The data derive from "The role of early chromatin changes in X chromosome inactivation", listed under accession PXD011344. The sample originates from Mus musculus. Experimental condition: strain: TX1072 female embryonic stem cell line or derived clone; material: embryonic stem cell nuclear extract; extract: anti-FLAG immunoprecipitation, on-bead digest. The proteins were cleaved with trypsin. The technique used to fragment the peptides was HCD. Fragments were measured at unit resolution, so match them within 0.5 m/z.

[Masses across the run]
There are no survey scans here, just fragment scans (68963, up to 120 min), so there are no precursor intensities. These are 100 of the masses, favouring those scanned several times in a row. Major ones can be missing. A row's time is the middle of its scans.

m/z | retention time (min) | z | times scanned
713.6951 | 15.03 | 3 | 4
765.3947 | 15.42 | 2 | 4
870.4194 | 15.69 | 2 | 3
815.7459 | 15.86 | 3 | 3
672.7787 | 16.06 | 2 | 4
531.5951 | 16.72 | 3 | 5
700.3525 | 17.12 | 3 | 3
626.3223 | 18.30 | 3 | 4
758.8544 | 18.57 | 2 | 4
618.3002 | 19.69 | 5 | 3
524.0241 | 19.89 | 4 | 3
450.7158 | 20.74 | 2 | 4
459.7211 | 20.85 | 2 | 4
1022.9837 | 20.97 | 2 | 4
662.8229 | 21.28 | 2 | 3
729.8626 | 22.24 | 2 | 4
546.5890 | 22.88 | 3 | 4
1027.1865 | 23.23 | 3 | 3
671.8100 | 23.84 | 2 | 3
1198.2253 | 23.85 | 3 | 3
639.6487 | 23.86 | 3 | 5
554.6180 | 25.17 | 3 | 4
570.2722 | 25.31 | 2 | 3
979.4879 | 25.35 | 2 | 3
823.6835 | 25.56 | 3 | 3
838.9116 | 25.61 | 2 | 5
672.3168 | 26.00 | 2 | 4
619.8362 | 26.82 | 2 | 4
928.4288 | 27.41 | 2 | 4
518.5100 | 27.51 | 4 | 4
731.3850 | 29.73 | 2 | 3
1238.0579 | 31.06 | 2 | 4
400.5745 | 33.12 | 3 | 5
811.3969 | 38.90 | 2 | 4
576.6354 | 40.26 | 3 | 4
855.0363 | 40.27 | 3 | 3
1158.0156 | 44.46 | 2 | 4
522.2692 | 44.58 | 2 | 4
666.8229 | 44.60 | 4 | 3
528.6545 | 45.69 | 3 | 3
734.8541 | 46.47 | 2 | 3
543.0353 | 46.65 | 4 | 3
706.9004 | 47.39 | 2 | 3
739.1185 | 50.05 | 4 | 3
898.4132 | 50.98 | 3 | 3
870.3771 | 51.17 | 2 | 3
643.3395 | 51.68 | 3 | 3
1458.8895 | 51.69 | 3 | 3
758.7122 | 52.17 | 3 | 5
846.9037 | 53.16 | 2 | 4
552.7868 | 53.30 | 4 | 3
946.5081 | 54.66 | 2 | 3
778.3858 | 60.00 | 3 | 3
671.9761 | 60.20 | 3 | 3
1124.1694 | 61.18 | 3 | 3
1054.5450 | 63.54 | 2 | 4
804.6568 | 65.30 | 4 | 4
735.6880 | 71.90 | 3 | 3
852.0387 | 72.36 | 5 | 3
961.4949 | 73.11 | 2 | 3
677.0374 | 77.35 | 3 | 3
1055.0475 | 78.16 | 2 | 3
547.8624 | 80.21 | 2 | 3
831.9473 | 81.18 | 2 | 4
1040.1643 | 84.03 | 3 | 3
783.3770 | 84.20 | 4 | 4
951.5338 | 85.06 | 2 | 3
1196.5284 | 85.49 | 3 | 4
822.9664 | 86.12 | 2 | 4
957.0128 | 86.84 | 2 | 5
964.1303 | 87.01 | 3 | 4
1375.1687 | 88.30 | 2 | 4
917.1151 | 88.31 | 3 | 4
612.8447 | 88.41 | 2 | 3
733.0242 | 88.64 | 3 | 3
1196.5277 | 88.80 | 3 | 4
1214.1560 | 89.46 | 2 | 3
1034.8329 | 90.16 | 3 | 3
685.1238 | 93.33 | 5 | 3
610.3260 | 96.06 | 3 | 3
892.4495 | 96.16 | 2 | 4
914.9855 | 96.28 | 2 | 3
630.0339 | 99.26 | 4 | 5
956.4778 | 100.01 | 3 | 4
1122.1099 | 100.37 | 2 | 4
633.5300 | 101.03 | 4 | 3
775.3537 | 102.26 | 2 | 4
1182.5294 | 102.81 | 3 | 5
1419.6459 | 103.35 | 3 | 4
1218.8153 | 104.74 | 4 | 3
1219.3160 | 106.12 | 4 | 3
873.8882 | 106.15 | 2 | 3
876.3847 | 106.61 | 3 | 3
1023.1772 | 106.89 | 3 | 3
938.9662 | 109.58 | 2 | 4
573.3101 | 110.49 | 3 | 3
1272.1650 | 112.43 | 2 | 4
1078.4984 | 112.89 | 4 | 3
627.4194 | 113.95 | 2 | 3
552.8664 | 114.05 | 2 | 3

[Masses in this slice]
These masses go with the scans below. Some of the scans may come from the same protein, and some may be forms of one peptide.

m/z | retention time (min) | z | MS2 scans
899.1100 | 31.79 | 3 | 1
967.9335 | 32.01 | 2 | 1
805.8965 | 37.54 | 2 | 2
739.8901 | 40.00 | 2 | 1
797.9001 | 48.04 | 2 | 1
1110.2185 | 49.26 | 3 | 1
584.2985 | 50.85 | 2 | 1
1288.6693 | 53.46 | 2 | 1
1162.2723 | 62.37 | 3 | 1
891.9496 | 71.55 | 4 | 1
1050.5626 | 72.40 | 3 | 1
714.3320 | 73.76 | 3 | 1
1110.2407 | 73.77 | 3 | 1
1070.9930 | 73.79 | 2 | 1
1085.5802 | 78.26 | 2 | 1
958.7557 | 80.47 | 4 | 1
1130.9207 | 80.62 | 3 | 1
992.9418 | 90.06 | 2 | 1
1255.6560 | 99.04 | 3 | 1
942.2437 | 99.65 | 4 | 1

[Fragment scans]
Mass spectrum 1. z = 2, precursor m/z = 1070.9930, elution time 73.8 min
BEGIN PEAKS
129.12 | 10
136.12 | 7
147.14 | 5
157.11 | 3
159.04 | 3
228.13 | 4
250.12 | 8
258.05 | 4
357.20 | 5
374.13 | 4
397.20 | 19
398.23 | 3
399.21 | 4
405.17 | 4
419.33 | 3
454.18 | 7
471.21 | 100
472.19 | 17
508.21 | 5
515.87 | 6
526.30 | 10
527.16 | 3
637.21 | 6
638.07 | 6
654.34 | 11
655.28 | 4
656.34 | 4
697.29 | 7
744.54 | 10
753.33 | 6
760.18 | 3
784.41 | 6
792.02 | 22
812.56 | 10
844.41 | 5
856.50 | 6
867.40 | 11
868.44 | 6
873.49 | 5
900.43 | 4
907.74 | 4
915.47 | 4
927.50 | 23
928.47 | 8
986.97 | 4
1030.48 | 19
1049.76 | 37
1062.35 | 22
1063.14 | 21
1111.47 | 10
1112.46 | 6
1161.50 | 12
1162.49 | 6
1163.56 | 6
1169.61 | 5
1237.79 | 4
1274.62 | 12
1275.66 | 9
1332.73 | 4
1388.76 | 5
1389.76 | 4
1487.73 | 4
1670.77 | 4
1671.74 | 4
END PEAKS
Peak assignments: y1 +K at 147.14; y2 +C at 250.12; y3 +F at 397.20; y4 +E at 526.30; y5 +Q at 654.34; y6 +V at 753.33; y7 +N at 867.40; y9 +MI at 1111.47; y14 at 1670.77; b4 at 471.21; b6 +PE at 697.29; b7 +F at 844.41; b8 +A at 915.47; b9 +D at 1030.48; b10 +M at 1161.50; b11 +I at 1274.62; b12 +N at 1388.76; b13 +V at 1487.73; b13++ at 744.54; y4-H2O at 508.21; y5-NH3 at 637.21; b4-NH3 at 454.18; a1 or y1-H2O at 129.12; y3 isotope at 398.23; b4 isotope at 472.19; y4 isotope at 527.16; y5 isotope at 655.28; y7 isotope at 868.44; y9 isotope at 1112.46; b10 isotope at 1162.49; b11 isotope at 1275.66; b12 isotope at 1389.76; y14 isotope at 1671.74
Top hit: RQADPEFADMINVQEFCK
Match probability: 99%
From: Kinesin-like protein KIF23 (Kif23, E9Q5G3)

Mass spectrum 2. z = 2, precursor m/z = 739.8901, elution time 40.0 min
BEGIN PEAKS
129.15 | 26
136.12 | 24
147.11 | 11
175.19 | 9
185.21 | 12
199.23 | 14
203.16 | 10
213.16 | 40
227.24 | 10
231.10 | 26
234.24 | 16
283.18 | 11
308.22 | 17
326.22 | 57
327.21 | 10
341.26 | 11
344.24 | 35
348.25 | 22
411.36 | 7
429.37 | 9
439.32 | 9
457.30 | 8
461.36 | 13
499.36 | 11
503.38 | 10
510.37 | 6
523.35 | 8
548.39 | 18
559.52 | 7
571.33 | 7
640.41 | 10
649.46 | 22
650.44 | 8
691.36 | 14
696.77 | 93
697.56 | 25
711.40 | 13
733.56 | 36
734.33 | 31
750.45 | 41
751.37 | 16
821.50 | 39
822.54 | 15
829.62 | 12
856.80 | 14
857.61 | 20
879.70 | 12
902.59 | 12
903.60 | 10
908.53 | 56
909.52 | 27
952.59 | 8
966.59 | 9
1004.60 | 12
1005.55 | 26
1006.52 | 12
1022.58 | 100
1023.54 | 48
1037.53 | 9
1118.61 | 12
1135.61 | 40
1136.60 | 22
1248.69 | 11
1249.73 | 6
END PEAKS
Peak assignments: y1 +K at 147.11; y2 +S at 234.24; y3 +N at 348.25; y4 +L at 461.36; y5 +S at 548.39; y6 +T at 649.46; y7 +T at 750.45; y8 +A at 821.50; y8++ at 411.36; y9 +S at 908.53; y10 +N at 1022.58; y11 +L at 1135.61; y12 +L at 1248.69; b2 +ET at 231.10; b3 +L at 344.24; b4 +L at 457.30; b5 +N at 571.33; y1-H2O at 129.15; y10-H2O at 1004.60; y10-NH3 at 1005.55; y11-NH3 at 1118.61; y11-H2O++ at 559.52; b2-H2O at 213.16; b3-H2O at 326.22; b4-H2O at 439.32; b6-H2O at 640.41; b7-H2O at 711.40; a2 at 203.16; a4 at 429.37; y6 isotope at 650.44; y7 isotope at 751.37; y8 isotope at 822.54; y9 isotope at 909.52; y10-NH3 isotope at 1006.52; y10 isotope at 1023.54; y11 isotope at 1136.60; y12 isotope at 1249.73
Top hit: ETLLNSATTSLNSK
Match probability: 99%
From: T-complex protein 1 subunit delta (Cct4, P80315)

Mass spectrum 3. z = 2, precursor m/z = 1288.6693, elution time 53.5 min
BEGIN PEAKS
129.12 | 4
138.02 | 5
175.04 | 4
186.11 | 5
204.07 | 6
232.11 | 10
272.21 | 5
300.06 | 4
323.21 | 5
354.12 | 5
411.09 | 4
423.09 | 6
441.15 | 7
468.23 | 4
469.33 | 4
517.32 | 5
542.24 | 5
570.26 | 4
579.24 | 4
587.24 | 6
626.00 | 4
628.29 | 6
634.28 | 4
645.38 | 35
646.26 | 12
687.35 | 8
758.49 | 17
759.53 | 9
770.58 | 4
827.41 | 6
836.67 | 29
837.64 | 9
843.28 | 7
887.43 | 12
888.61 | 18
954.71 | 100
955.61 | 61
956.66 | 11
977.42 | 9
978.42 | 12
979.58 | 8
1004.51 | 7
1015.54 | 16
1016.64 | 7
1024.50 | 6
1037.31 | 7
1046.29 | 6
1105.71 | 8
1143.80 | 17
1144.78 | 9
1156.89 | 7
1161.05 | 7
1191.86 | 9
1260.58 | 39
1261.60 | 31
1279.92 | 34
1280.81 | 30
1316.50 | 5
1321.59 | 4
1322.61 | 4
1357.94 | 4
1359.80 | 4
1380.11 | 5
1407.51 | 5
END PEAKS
Peak assignments: y6 at 645.38; y7 +L at 758.49; y8 +E at 887.43; y9 +Q at 1015.54; y10 +K at 1143.80; y18++ at 1046.29; y23++ at 1260.58; b4 at 300.06; b10 at 977.42; y1-H2O at 129.12; y6-NH3 at 628.29; b6-H2O at 468.23; a4 at 272.21; p-H2O++ at 1279.92; y6 isotope at 646.26; y7 isotope at 759.53; y9 isotope at 1016.64; y10 isotope at 1144.78
Top hit: GGGQSVQFTDIETLKQELPTGSRK
Match probability: 90%
From: Kinesin-like protein KIF23 (Kif23, E9Q5G3)

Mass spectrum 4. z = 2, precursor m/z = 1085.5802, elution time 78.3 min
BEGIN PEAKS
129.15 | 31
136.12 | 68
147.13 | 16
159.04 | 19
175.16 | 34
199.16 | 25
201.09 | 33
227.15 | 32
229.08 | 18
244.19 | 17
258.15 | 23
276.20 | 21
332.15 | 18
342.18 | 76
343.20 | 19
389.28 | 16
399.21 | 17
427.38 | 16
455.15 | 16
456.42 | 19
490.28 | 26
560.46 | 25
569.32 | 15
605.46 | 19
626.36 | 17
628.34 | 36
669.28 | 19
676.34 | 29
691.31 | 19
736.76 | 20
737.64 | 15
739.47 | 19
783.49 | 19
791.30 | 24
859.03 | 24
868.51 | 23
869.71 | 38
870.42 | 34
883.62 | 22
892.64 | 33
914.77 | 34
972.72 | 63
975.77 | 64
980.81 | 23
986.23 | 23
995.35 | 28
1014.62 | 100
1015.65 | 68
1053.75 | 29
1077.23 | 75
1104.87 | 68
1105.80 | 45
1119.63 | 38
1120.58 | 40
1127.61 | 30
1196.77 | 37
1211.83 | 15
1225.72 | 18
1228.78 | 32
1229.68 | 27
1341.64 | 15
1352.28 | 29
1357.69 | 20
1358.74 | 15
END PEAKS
Peak assignments: y1 +K at 147.13; y2 +E at 276.20; y3 +L at 389.28; y4 +T at 490.28; y6 +AD at 676.34; y9 +PKL at 1014.62; y10 +L at 1127.61; y11 +T at 1228.78; y12 +E at 1357.69; y17++ at 972.72; b2 +LL at 227.15; b3 +D at 342.18; b4 +I at 455.15; b5 +N at 569.32; b12++ at 691.31; b14++ +LA at 783.49; y1-H2O at 129.15; y2-H2O at 258.15; a2 at 199.16; y9 isotope at 1015.65; y11 isotope at 1229.68; y12 isotope at 1358.74
Top hit: LLDINDEETLPKLADTLEK
Match probability: 99%
From: Kinesin-like protein KIF23 (Kif23, E9Q5G3)

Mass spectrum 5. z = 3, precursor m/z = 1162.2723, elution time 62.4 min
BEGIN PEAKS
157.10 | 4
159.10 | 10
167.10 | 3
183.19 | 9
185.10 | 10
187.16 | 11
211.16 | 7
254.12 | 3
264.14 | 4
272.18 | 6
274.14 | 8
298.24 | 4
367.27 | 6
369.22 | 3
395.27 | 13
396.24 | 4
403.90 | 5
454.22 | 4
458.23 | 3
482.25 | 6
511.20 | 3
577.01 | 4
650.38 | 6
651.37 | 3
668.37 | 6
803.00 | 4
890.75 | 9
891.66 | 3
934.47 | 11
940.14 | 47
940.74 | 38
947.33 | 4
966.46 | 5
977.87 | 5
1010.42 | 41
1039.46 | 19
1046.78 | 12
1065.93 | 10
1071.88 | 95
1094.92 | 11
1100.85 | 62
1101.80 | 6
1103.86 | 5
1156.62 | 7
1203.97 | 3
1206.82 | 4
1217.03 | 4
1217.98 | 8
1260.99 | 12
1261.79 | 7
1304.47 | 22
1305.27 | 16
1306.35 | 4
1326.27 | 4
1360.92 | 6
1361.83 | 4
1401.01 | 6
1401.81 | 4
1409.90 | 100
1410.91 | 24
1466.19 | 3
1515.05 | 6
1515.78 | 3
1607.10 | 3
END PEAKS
Peak assignments: y6++ at 403.90; y7 +Q at 934.47; y9++ +MS at 577.01; y15++ at 890.75; y21++ at 1217.03; y22++ +S at 1260.99; y23++ +S at 1304.47; y24++ +L at 1360.92; y25+++ +P at 940.14; b2 +SV at 187.16; b3 +S at 274.14; b5 +PS at 458.23; b7 +PL at 668.37; y1-H2O at 157.10; b7-H2O at 650.38; a2 at 159.10; y18++ or b21++ at 1046.78; b7-H2O isotope at 651.37
Top hit: SVSPSPLPLSSNNIAQISNGQQLMSQPQLHRR
Match probability: 99%
From: Kinesin-like protein KIF23 (Kif23, E9Q5G3)

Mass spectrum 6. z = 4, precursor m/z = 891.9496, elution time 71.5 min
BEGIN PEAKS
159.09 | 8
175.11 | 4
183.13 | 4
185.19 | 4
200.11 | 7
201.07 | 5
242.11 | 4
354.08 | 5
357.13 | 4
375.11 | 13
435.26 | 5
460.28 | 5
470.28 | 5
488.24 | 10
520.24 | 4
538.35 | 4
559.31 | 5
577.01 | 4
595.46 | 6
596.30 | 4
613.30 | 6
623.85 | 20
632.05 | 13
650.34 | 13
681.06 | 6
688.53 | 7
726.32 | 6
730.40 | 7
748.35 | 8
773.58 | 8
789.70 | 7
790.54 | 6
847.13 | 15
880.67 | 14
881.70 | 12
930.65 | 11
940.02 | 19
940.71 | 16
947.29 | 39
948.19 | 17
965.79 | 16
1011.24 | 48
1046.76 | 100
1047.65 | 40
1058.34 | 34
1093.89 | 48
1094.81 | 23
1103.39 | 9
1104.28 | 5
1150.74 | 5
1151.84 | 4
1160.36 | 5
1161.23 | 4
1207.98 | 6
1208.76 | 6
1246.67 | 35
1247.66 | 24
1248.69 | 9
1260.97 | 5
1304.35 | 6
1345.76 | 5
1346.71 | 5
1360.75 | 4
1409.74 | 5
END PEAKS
Against scan 5, this peptide measures about 79.97 Da heavier. Shared peaks include scan 5's y9++, y22++, y23++ and y25+++. Moved by the same mass: that scan's b3 to 354.08, b5 to 538.35, b7 to 748.35.
Peak assignments: y1 +R at 175.11; y9++ at 577.01; y14++ at 847.13; y16++ +IS at 947.29; y17++ +Q at 1011.24; y18++ +A at 1046.76; y19++ +I at 1103.39; y22++ +SNN at 1260.97; y23++ +S at 1304.35; y25+++ +PL at 940.02; b3 +SVS[Phospho] at 354.08; b5 +PS at 538.35; b7 +PL at 748.35; b12 at 1246.67; b12++ at 623.85; b22++ at 1150.74; b5-H2O at 520.24; b7-H3PO4 at 650.34; a2 at 159.09; y16+++ or b13-H3PO4++ at 632.05; b12 isotope at 1247.66
Top hit: SVS[Phospho]PSPLPLSSNNIAQISNGQQLMSQPQLHRR
Match probability: 60%
Other candidates: S[Phospho]VSPSPLPLSSNNIAQISNGQQLMSQPQLHRR (25%); SVSPS[Phospho]PLPLSSNNIAQISNGQQLMSQPQLHRR (5%)
From: Kinesin-like protein KIF23 (Kif23, E9Q5G3)

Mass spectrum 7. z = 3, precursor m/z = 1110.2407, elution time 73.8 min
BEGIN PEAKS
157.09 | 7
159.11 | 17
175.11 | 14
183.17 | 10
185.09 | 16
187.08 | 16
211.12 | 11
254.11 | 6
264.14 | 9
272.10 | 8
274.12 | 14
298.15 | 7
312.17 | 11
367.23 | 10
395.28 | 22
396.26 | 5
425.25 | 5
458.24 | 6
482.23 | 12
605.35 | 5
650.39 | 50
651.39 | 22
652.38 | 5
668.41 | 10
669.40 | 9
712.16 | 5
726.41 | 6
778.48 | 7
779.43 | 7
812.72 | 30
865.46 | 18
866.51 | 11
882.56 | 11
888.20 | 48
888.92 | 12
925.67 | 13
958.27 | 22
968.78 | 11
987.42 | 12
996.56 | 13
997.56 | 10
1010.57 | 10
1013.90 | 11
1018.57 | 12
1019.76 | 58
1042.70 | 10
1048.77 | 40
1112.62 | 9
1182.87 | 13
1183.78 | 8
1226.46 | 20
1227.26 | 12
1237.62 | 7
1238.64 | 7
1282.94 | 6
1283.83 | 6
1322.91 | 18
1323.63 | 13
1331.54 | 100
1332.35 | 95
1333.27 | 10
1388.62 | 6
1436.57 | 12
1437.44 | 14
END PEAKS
Against scan 5, this peptide measures about 156.09 Da lighter. Shared peaks include that scan's b2, b3, b5 and b7. Moved by the same mass, divided by the ion's charge: scan 5's y7 to 778.48 (y6 here), y15++ to 812.72 (y14++ here), y22++ to 1182.87 (y21++ here), y23++ to 1226.46 (y22++ here), y24++ to 1282.94 (y23++ here).
Peak assignments: y1 +R at 175.11; y2 +H at 312.17; y3 +L at 425.25; y5 +PQ at 650.39; y6 +Q at 778.48; y7 +S at 865.46; y8 +M at 996.56; y10 +QL at 1237.62; y14++ at 812.72; y17++ +AQI at 968.78; y21++ at 1182.87; y22++ +S at 1226.46; y23++ +L at 1282.94; y24++ +P at 1331.54; y25+++ +L at 925.67; y26++ +P at 1436.57; b2 +SV at 187.08; b3 +S at 274.12; b5 +PS at 458.24; b7 +PL at 668.41; b27++ at 1388.62; a2 at 159.11; b18-H2O++ or y24+++ at 888.20; y5 isotope at 651.39; y7 isotope at 866.51; y8 isotope at 997.56; y10 isotope at 1238.64
Top hit: SVSPSPLPLSSNNIAQISNGQQLMSQPQLHR
Match probability: 99%
From: Kinesin-like protein KIF23 (Kif23, E9Q5G3)

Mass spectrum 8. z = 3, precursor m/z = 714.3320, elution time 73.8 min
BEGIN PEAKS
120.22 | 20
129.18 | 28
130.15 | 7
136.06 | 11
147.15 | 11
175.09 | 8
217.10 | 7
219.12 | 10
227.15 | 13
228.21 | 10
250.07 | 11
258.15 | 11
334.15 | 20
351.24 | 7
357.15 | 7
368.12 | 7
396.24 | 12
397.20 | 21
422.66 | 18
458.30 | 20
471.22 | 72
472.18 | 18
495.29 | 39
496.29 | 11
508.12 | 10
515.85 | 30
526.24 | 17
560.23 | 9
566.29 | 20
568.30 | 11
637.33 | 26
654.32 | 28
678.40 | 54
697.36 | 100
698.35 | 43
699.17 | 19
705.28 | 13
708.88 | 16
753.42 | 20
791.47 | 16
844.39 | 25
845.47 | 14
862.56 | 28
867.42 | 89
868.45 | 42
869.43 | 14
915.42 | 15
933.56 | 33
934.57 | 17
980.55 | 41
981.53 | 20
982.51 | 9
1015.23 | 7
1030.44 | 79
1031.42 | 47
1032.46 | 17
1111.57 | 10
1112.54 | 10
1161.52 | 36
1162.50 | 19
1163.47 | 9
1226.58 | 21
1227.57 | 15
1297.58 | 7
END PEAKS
The same neutral mass as scan 1, at another charge and at about the same time. Recurring here: scan 1's y1, y2, y3, y4, y5, y6, y7 and y9.
Peak assignments: y1 +K at 147.15; y2 +C at 250.07; y3 +F at 397.20; y4 +E at 526.24; y5 +Q at 654.32; y6 +V at 753.42; y7 +N at 867.42; y8 +I at 980.55; y9 +M at 1111.57; y10 +D at 1226.58; y11 +A at 1297.58; b4 at 471.22; b5 +P at 568.30; b6 +E at 697.36; b7 +F at 844.39; b7++ at 422.66; b8 +A at 915.42; b8++ at 458.30; b9 +D at 1030.44; b9++ at 515.85; b10 +M at 1161.52; y5-NH3 at 637.33; y6-H2O++ at 368.12; a1 at 129.18; immonium F at 120.22; b4 isotope at 472.18; b6 isotope at 698.35; b7 isotope at 845.47; y7 isotope at 868.45; y8 isotope at 981.53; b9 isotope at 1031.42; b10 isotope at 1162.50; y10 isotope at 1227.57
Top hit: RQADPEFADMINVQEFCK
Match probability: 99%
From: Kinesin-like protein KIF23 (Kif23, E9Q5G3)

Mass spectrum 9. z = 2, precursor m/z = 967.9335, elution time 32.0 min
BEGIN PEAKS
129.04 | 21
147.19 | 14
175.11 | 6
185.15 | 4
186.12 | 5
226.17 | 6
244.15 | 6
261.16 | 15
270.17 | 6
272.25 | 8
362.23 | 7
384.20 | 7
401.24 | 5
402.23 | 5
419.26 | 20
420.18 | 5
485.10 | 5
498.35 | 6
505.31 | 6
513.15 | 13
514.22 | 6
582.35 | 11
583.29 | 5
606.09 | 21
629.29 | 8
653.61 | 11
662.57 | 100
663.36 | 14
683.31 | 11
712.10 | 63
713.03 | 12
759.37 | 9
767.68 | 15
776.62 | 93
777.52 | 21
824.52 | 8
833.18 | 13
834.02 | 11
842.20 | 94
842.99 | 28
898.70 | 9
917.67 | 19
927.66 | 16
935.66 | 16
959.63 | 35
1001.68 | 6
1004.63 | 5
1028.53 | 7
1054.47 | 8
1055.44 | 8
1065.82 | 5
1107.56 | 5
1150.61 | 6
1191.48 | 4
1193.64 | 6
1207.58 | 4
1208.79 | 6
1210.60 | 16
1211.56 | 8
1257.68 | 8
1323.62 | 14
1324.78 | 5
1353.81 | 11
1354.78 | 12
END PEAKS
Peak assignments: y1 +K at 147.19; y2 +N at 261.16; y3 +T at 362.23; y4 +G at 419.26; y5 +Y at 582.35; y6 +T at 683.31; y9 +ENQ at 1054.47; y10 +R at 1210.60; y10++ at 606.09; y11 +L at 1323.62; y11++ at 662.57; y12++ +V at 712.10; y13++ +E at 776.62; y14++ +M at 842.20; y15++ +C[Trioxidation] at 917.67; b3 +TC[Trioxidation]M at 384.20; b4 +E at 513.15; y1-H2O at 129.04; y2-NH3 at 244.15; y4-H2O at 401.24; y4-NH3 at 402.23; y10-NH3 at 1193.64; b9-NH3 at 1107.56; a4 at 485.10; y4 isotope at 420.18; b4 isotope at 514.22; y5 isotope at 583.29; y10 isotope at 1211.56; y11 isotope at 1324.78
Top hit: TC[Trioxidation]MEVLRENQTYGTNK
Match probability: 90%
From: Kinesin-like protein KIF23 (Kif23, E9Q5G3)

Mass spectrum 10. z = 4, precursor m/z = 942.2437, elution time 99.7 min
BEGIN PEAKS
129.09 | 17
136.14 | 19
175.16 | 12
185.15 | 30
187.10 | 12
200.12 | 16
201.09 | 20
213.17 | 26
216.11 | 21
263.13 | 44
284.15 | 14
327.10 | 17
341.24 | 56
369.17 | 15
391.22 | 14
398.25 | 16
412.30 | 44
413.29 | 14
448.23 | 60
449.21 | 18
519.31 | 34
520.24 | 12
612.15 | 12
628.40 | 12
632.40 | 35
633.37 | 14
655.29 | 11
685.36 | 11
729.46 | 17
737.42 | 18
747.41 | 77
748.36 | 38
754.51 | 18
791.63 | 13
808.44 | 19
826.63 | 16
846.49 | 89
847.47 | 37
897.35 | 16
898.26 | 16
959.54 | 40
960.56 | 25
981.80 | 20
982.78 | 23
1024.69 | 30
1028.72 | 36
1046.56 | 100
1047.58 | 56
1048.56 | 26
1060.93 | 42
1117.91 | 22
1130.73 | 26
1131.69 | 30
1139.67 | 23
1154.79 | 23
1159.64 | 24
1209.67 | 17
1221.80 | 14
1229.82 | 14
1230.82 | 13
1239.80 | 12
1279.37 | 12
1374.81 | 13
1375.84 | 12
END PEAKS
Peak assignments: y1 +R at 175.16; y3 +SE at 391.22; y4 +G at 448.23; y5 +A at 519.31; y6 +L at 632.40; y7 +D at 747.41; y8 +V at 846.49; y9 +L at 959.54; y10 +S at 1046.56; y11 +L at 1159.64; y13 +SQ at 1374.81; b2 +LV at 213.17; b3 +Q at 341.24; b4 +A at 412.30; b7 +PLD at 737.42; b8 +A at 808.44; b12 at 1209.67; b21++ at 1139.67; b23++ +IS at 1239.80; y7-H2O at 729.46; b21-H2O++ at 1130.73; a2 at 185.15; b4 isotope at 413.29; y4 isotope at 449.21; y5 isotope at 520.24; y6 isotope at 633.37; y7 isotope at 748.36; y8 isotope at 847.47; y9 isotope at 960.56; y10 isotope at 1047.58; y13 isotope at 1375.84
Top hit: LVQAPLDADGDNVLQEKEQITISQLSLVDLAGSER selected as M+1
Match probability: 70%
Other candidates: LVQAPLDADGDNVLQEKEQITISQ[Deamidated]LSLVDLAGSER (5%); LVQAPLDADGDNVLQEKEQ[Deamidated]ITISQLSLVDLAGSER (5%); LVQAPLDADGDNVLQ[Deamidated]EKEQITISQLSLVDLAGSER (5%)
From: Kinesin-like protein KIF23 (Kif23, E9Q5G3)

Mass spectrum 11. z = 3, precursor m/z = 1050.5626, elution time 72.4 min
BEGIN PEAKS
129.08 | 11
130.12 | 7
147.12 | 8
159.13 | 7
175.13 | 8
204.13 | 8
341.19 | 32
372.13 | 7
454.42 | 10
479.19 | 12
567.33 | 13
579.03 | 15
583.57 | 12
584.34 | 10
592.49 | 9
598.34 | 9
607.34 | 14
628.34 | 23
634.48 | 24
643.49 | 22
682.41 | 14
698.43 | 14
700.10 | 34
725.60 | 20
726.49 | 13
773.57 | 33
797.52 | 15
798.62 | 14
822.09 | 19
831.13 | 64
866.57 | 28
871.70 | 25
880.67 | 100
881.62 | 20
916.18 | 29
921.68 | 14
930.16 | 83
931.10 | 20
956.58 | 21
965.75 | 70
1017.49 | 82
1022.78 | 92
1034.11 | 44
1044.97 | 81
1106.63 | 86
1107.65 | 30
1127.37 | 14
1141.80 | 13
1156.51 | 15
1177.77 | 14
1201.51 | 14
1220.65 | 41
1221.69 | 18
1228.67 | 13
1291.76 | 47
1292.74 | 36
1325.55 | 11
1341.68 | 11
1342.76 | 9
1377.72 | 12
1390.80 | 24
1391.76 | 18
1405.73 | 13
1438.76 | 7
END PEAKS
Peak assignments: y1 +K at 147.12; y2 +G at 204.13; y3 +H at 341.19; y4 +I at 454.42; y5 +L at 567.33; y6 +D at 682.41; y7 +D at 797.52; y10 +PLV at 1106.63; y11 +N at 1220.65; y12 +A at 1291.76; y13 +V at 1390.80; b6 at 698.43; b10 at 1156.51; b11++ +E at 643.49; b12++ +L at 700.10; b13++ +F at 773.57; b14++ +D at 831.13; b15++ +V at 880.67; b16++ +V at 930.16; b18++ +AN at 1022.78; b25++ at 1405.73; y26-H2O++ at 1438.76; b14-H2O++ at 822.09; b15-H2O++ at 871.70; b17-H2O++ at 956.58; a1 or y1-H2O at 129.08; b17++ or y26+++ at 965.75; p-H2O+++ at 1044.97; y10 isotope at 1107.65; y11 isotope at 1221.69; y12 isotope at 1292.74; y13 isotope at 1391.76
Top hit: RVFGTHTTQKELFDVVANPLVDDLIHGK
Match probability: 99%
From: Kinesin-like protein KIF23 (Kif23, E9Q5G3)

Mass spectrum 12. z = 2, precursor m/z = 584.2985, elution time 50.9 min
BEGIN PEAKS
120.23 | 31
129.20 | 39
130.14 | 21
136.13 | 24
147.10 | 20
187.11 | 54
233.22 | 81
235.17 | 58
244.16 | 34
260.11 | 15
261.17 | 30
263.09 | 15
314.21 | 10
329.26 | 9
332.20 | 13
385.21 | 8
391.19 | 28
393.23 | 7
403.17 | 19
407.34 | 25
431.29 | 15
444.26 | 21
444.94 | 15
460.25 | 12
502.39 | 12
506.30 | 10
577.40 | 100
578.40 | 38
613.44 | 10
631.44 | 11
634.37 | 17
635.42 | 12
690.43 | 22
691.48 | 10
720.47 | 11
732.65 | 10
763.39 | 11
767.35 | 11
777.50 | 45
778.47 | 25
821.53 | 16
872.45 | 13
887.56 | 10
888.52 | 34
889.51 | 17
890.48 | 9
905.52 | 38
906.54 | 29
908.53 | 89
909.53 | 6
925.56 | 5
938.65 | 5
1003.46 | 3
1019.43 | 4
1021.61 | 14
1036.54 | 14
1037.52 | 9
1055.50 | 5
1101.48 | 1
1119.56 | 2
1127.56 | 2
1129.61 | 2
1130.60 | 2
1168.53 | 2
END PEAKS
Peak assignments: y1 +K at 147.10; y3 +FV at 393.23; y5 +PS at 577.40; y6 +I at 690.43; y7 +S at 777.50; y8 +Q at 905.52; y9 +M at 1036.54; b2 +MM at 263.09; b3 +Q at 391.19; b9 at 1021.61; y1-H2O at 129.20; y8-H2O at 887.56; y8-NH3 at 888.52; y9-NH3 at 1019.43; b4-H2O at 460.25; b9-H2O at 1003.46; a2 at 235.17; immonium F at 120.23; y5 isotope at 578.40; y6 isotope at 691.48; y7 isotope at 778.47; y8-NH3 isotope at 889.51; y8 isotope at 906.54; y9 isotope at 1037.52
Top hit: MMQSIPSFVK
Match probability: 99%
From: 2 cell stage variable group member 2B (Tcstv2b, J3QK00)

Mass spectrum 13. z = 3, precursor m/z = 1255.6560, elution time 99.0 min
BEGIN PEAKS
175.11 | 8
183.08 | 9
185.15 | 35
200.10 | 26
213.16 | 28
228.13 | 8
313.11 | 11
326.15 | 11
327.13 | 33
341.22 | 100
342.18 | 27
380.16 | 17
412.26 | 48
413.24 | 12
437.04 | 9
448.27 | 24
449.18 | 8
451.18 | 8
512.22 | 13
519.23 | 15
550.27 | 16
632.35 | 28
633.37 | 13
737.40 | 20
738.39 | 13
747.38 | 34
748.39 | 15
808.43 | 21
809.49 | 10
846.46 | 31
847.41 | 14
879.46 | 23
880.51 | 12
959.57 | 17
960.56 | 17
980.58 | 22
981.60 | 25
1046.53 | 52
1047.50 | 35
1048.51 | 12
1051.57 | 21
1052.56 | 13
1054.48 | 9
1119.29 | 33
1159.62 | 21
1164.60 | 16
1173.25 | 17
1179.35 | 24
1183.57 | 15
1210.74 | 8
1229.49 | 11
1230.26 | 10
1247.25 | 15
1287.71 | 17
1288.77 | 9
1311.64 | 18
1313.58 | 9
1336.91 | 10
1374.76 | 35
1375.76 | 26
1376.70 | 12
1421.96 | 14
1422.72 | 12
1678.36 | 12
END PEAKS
Peak assignments: y1 +R at 175.11; y4 +GSE at 448.27; y5 +A at 519.23; y6 +L at 632.35; y7 +D at 747.38; y8 +V at 846.46; y9 +L at 959.57; y10 +S at 1046.53; y11 +L at 1159.62; y12 +Q at 1287.71; y13 +S at 1374.76; y22++ at 1229.49; y26++ at 1421.96; b2 +LV at 213.16; b3 +Q at 341.22; b4 +A at 412.26; b7 +PLD at 737.40; b8 +A at 808.43; a2 at 185.15; b4 isotope at 413.24; y4 isotope at 449.18; y6 isotope at 633.37; y7 isotope at 748.39; b8 isotope at 809.49; y8 isotope at 847.41; y10 isotope at 1047.50; y12 isotope at 1288.77; y13 isotope at 1375.76
Top hit: LVQAPLDADGDNVLQEKEQITISQLSLVDLAGSER
Match probability: 99%
From: Kinesin-like protein KIF23 (Kif23, E9Q5G3)

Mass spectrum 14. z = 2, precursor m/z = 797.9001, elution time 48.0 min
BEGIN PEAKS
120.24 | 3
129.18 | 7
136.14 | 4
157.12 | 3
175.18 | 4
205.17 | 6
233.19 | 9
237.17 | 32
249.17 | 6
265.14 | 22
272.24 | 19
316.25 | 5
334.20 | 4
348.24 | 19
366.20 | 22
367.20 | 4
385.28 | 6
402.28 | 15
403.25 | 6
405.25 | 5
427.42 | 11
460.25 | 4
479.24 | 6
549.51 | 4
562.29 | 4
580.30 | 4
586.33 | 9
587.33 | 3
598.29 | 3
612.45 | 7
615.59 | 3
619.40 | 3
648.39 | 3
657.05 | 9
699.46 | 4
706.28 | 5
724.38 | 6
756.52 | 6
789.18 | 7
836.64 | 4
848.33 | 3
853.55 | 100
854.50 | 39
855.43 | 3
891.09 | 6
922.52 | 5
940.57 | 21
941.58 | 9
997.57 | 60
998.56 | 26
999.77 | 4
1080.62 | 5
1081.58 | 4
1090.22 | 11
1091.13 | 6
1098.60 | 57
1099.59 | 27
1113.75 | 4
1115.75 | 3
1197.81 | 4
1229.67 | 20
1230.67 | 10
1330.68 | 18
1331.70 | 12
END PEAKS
Peak assignments: y1 +R at 175.18; y2 +P at 272.24; y3 +L at 385.28; y6 +GGL at 612.45; y7 +S at 699.46; y8 +G at 756.52; y9 +P at 853.55; y9++ at 427.42; y10 +S at 940.57; y11 +G at 997.57; y12 +T at 1098.60; y13 +M at 1229.67; y13++ at 615.59; y14 +T at 1330.68; b2 +TY at 265.14; b3 +T at 366.20; b5 +MT at 598.29; y1-H2O at 157.12; y10-H2O at 922.52; y12-H2O at 1080.62; y14-H2O++ at 657.05; b3-H2O at 348.24; b4-H2O at 479.24; b5-H2O at 580.30; b7-H2O at 724.38; a2 at 237.17; immonium Y at 136.14; y9 isotope at 854.50; y10 isotope at 941.58; y11 isotope at 998.56; y12 isotope at 1099.59; y13 isotope at 1230.67; y14 isotope at 1331.70
Top hit: TYTMTGSPGSGGLLPR
Match probability: 99%
From: Kinesin-like protein KIF23 (Kif23, E9Q5G3)

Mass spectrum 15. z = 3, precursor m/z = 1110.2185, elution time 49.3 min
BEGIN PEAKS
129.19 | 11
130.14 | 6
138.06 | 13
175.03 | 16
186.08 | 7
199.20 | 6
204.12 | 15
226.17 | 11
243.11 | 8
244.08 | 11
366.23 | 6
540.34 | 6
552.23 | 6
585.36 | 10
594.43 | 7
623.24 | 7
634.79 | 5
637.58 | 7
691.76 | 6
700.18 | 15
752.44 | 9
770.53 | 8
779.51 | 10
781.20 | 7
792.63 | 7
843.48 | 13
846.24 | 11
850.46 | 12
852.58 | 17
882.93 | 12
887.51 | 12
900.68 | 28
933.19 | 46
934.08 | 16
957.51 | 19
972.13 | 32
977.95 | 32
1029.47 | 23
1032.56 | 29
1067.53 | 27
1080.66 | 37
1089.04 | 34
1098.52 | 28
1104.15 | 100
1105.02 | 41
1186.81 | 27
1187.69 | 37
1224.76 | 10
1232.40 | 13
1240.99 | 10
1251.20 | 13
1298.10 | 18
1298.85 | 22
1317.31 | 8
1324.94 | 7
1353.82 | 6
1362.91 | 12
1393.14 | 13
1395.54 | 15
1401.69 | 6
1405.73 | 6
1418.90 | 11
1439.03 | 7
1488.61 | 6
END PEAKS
Peak assignments: y1 +R at 175.03; y5 at 585.36; y8 +QPF at 957.51; y24++ at 1395.54; y25++ +S at 1439.03; y26++ +V at 1488.61; y28+++ +PQ at 1067.53; b2 +KP at 226.17; b5 +QVS at 540.34; b6 +P at 637.58; b14++ at 779.51; b15++ +K at 843.48; b17+++ +DT at 634.79; b19++ +EE at 1080.66; b21++ +PD at 1186.81; b14-H2O++ at 770.53; y11 or b23++ at 1298.85; p-H2O+++ at 1104.15
Top hit: KPQVSPGDVENYKDKDTEEPDQPFPSLLR
Match probability: 99%
From: 2 cell stage variable group member 2B (Tcstv2b, J3QK00)

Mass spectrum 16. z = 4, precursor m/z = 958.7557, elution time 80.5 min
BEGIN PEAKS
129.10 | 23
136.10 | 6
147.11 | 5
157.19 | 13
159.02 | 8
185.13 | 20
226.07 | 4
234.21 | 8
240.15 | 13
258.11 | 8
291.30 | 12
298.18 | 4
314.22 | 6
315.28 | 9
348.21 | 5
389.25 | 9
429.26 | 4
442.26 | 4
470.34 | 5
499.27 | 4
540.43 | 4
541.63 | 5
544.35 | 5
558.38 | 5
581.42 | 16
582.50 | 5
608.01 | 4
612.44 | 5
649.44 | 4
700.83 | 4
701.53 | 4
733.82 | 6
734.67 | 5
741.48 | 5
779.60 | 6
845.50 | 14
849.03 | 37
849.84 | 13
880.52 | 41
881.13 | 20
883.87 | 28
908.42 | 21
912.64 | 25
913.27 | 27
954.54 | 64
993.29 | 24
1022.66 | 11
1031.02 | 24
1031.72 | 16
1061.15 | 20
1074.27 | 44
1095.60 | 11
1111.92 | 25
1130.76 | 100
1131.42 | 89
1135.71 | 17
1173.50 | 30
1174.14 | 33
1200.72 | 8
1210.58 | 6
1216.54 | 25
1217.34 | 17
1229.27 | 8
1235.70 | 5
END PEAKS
Peak assignments: y1 +K at 147.11; y2 +S at 234.21; y3 +N at 348.21; y6 +TSL at 649.44; y9 +SAT at 908.42; y10 +N at 1022.66; y11 +L at 1135.71; y22++ at 1216.54; y24+++ +MS at 883.87; y29+++ at 1074.27; y31+++ +GL at 1131.42; b2 +AL at 185.13; b3 +E at 314.22; b4 +K at 442.26; b5 +G at 499.27; b6 +L at 612.44; b7 +E at 741.48; b13++ at 701.53; b30+++ at 1095.60; y1-H2O at 129.10; a2 at 157.19; p-H2O++++ at 954.54
Top hit: ALEKGLEILTDMSRPVQ[Deamidated]LSDRETLLNSATTSLNSK
Match probability: 45%
Other candidates: ALEKGLEILTDMSRPVQLSDRETLLNSATTSLNSK selected as M+1 (15%); ALEKGLEILTDMSRPVQLSDR[Deamidated]ETLLNSATTSLNSK (15%); ALEKGLEILTDMSR[Deamidated]PVQLSDRETLLNSATTSLNSK (5%)
From: T-complex protein 1 subunit delta (Cct4, P80315), if the peptide is right

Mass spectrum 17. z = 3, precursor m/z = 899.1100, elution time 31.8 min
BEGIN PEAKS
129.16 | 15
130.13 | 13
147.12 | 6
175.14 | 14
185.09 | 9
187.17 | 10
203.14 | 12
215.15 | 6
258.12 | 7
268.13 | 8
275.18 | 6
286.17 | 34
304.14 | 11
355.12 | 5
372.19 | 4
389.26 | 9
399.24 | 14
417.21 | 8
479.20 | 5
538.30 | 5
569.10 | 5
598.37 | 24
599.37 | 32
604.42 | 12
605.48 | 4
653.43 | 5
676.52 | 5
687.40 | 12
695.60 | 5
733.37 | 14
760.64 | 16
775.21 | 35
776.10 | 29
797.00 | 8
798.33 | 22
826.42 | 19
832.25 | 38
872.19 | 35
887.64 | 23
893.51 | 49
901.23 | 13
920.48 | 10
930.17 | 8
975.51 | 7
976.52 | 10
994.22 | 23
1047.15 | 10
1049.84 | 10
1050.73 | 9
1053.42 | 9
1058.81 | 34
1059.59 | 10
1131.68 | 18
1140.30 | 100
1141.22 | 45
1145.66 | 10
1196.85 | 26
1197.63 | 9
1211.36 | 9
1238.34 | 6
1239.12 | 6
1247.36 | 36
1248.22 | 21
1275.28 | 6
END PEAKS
Peak assignments: y1 +K at 147.12; y2 +Q at 275.18; y3 +N at 389.26; y5 +SQ at 604.42; y6 +E at 733.37; y8 +EL at 975.51; y14++ at 872.19; y16++ +ED at 994.22; y17++ +E at 1058.81; y18++ +Y at 1140.30; y18+++ at 760.64; y19++ +I at 1196.85; y19+++ at 798.33; y20++ +T at 1247.36; b2 +TT at 203.14; b3 +T at 304.14; b4 +I at 417.21; b6++ +YE at 355.12; b11++ at 676.52; b13++ +LQ at 797.00; b20++ at 1211.36; b21++ +Q at 1275.28; y1-H2O at 129.16; y2-NH3 at 258.12; y3-NH3 at 372.19; y15-H2O++ at 920.48; y20-H2O++ at 1238.34; b2-H2O at 185.09; b3-H2O at 286.17; b4-H2O at 399.24; a2 at 175.14; a9 at 1053.42; p-H2O+++ at 893.51; y5 isotope at 605.48
Top hit: TTTIYEEDKRNLQQELESQNQK
Match probability: 99%
From: Kinesin-like protein KIF23 (Kif23, E9Q5G3)

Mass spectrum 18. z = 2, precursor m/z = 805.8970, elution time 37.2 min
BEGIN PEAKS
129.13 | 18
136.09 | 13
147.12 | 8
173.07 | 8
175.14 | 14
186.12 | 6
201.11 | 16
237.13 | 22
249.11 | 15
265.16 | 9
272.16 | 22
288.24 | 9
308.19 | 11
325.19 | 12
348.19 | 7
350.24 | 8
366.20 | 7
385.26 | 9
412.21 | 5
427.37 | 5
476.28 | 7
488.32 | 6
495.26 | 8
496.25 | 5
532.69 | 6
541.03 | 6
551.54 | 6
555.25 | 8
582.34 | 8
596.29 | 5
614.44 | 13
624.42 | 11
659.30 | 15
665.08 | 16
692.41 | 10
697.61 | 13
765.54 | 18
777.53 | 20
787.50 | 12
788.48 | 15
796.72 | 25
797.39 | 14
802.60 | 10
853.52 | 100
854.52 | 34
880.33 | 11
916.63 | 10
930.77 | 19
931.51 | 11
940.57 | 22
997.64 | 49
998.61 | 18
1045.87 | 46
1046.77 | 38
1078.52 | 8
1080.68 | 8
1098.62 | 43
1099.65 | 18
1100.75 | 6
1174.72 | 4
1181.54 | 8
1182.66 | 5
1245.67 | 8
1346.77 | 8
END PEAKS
Compared with scan 14, this peptide measures about 15.99 Da heavier. The peaks in common include that scan's y1, y2, y3, y9, y9++, y10, y11 and y12. Moved by the same mass: that scan's y13 to 1245.67, y14 to 1346.77.
Peak assignments: y1 +R at 175.14; y2 +P at 272.16; y3 +L at 385.26; y5 +GL at 555.25; y9 at 853.52; y9++ at 427.37; y10 +S at 940.57; y11 +G at 997.64; y12 +T at 1098.62; y13 +M[Oxidation] at 1245.67; y14 +T at 1346.77; b2 +TY at 265.16; b3 +T at 366.20; y12-H2O at 1080.68; y12-H2O++ at 541.03; b3-H2O at 348.19; b4-H2O at 495.26; b5-H2O at 596.29; a2 at 237.13; y13-H2O++ or b5 at 614.44; p-H2O++ at 796.72; immonium Y at 136.09; y9 isotope at 854.52; y11 isotope at 998.61; y12 isotope at 1099.65
Top hit: TYTM[Oxidation]TGSPGSGGLLPR
Match probability: 99%
From: Kinesin-like protein KIF23 (Kif23, E9Q5G3)

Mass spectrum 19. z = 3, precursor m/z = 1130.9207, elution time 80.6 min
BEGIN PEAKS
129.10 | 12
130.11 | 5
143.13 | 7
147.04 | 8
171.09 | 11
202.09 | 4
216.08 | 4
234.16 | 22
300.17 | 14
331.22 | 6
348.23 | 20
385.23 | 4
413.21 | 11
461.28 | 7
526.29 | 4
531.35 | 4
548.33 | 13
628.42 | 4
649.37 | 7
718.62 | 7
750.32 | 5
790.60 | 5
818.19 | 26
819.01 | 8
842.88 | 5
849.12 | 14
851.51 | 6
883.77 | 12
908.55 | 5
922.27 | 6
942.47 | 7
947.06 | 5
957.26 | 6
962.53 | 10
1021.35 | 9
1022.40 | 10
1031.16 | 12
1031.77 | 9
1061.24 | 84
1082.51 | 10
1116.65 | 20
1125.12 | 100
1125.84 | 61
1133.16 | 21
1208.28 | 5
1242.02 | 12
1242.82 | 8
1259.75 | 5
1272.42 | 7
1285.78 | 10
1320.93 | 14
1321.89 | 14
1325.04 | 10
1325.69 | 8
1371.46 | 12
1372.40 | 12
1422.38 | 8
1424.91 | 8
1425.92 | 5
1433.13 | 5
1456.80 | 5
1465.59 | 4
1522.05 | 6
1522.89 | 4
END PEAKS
Relative to scan 2, the neutral mass is about 1911.97 Da heavier. The peaks in common include that scan's y2, y3, y4, y5, y6, y7, y9 and y10.
Peak assignments: y1 +K at 147.04; y2 +S at 234.16; y3 +N at 348.23; y4 +L at 461.28; y5 +S at 548.33; y6 +T at 649.37; y7 +T at 750.32; y9 +SA at 908.55; y10 +N at 1022.40; y15++ at 818.19; y23++ at 1259.75; y24++ +M at 1325.04; y24+++ at 883.77; y25+++ +D at 922.27; y26++ +T at 1433.13; b2 +GL at 171.09; b3 +E at 300.17; b4 +I at 413.21; b5 +L at 526.29; b10 at 1116.65; b17++ at 957.26; b18++ +E at 1021.35; b22++ at 1242.02; b23++ +S at 1285.78; b26++ +ATT at 1422.38; b30+++ at 1082.51; y1-H2O at 129.10; y2-H2O at 216.08; y3-NH3 at 331.22; y5-NH3 at 531.35; b9-H2O at 942.47; b27-H2O++ at 1456.80; a2 at 143.13; a4 at 385.23; y19-H2O++ or y28+++ at 1031.16; p-H2O+++ at 1125.12
Top hit: GLEILTDMSRPVQ[Deamidated]LSDRETLLNSATTSLNSK
Match probability: 80%
From: T-complex protein 1 subunit delta (Cct4, P80315), if the peptide is right

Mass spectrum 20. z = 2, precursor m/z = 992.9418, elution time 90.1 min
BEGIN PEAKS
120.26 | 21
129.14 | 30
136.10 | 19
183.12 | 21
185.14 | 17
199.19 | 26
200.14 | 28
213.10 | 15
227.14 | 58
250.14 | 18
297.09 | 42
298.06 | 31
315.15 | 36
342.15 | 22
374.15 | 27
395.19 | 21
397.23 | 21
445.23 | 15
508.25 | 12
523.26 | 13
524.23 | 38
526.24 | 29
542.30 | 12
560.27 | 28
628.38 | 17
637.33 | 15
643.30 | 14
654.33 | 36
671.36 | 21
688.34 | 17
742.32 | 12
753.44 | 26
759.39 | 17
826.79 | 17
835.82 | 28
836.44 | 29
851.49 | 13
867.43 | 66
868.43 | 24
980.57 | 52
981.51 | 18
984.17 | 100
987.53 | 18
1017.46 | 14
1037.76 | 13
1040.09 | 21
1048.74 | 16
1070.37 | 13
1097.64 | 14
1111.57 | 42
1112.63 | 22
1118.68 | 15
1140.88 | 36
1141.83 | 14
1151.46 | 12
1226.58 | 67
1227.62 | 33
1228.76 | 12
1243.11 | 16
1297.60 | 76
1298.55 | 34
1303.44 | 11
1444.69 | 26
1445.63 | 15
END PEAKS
Relative to scan 1, this peptide measures about 156.10 Da lighter. Recurring here: that scan's y2, y3, y4, y5, y6, y7 and y9. Moved by the same mass: that scan's b4 to 315.15 (b3 here), b7 to 688.34 (b6 here), b8 to 759.39 (b7 here).
Peak assignments: y2 +CK at 250.14; y3 +F at 397.23; y4 +E at 526.24; y5 +Q at 654.33; y6 +V at 753.44; y7 +N at 867.43; y8 +I at 980.57; y9 +M at 1111.57; y10 +D at 1226.58; y11 +A at 1297.60; y12 +F at 1444.69; y14++ +PE at 835.82; b2 +QA at 200.14; b3 +D at 315.15; b6 +PEF at 688.34; b7 +A at 759.39; y1-H2O at 129.14; y4-H2O at 508.25; y5-NH3 at 637.33; b2-NH3 at 183.12; b3-H2O at 297.09; b4-NH3 at 395.19; b5-H2O at 523.26; b5-NH3 at 524.23; b6-NH3 at 671.36; b7-NH3 at 742.32; p-H2O++ at 984.17; immonium F at 120.26; y7 isotope at 868.43; y8 isotope at 981.51; y9 isotope at 1112.63; y10 isotope at 1227.62; y11 isotope at 1298.55; y12 isotope at 1445.63
Top hit: QADPEFADMINVQEFCK
Match probability: 99%
From: Kinesin-like protein KIF23 (Kif23, E9Q5G3)

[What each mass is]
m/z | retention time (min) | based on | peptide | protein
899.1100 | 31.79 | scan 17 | TTTIYEEDKRNLQQELESQNQK | Kif23
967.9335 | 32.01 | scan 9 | TC[Trioxidation]MEVLRENQTYGTNK | Kif23
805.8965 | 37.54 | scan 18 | TYTM[Oxidation]TGSPGSGGLLPR | Kif23
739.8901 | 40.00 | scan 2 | ETLLNSATTSLNSK | Cct4
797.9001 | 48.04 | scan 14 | TYTMTGSPGSGGLLPR | Kif23
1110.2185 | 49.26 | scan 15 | KPQVSPGDVENYKDKDTEEPDQPFPSLLR | Tcstv2b
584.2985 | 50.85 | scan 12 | MMQSIPSFVK | Tcstv2b
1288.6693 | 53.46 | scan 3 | GGGQSVQFTDIETLKQELPTGSRK | Kif23
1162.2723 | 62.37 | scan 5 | SVSPSPLPLSSNNIAQISNGQQLMSQPQLHRR | Kif23
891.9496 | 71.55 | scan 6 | SVS[Phospho]PSPLPLSSNNIAQISNGQQLMSQPQLHRR (site uncertain) | Kif23
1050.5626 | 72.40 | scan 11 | RVFGTHTTQKELFDVVANPLVDDLIHGK | Kif23
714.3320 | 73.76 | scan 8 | RQADPEFADMINVQEFCK | Kif23
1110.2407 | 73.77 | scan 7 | SVSPSPLPLSSNNIAQISNGQQLMSQPQLHR | Kif23
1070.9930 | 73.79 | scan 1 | RQADPEFADMINVQEFCK | Kif23
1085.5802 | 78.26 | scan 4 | LLDINDEETLPKLADTLEK | Kif23
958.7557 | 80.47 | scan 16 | ALEKGLEILTDMSRPVQ[Deamidated]LSDRETLLNSATTSLNSK (only a guess) | Cct4, if the peptide is right
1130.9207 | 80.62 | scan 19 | GLEILTDMSRPVQ[Deamidated]LSDRETLLNSATTSLNSK (uncertain) | Cct4, if the peptide is right
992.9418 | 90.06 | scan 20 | QADPEFADMINVQEFCK | Kif23
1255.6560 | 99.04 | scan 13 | LVQAPLDADGDNVLQEKEQITISQLSLVDLAGSER | Kif23
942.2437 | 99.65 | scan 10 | LVQAPLDADGDNVLQEKEQITISQLSLVDLAGSER selected as M+1 (modification uncertain) | Kif23

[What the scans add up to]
- Scans 1, 3, 4, 5, 6, 7, 8, 9, 10, 11, 13, 14, 17, 18 and 20: 11 peptides of Kinesin-like protein KIF23 (Kif23, E9Q5G3). These scans cover residues 77-104, 119-134, 189-206, 309-343, 369-384, 486-504, 579-600, 683-714 and 878-901 of its 953 residues.
- Scans 12 and 15: 2 peptides of 2 cell stage variable group member 2B (Tcstv2b, J3QK00). These scans cover residues 7-16 and 101-129 of its 171 residues.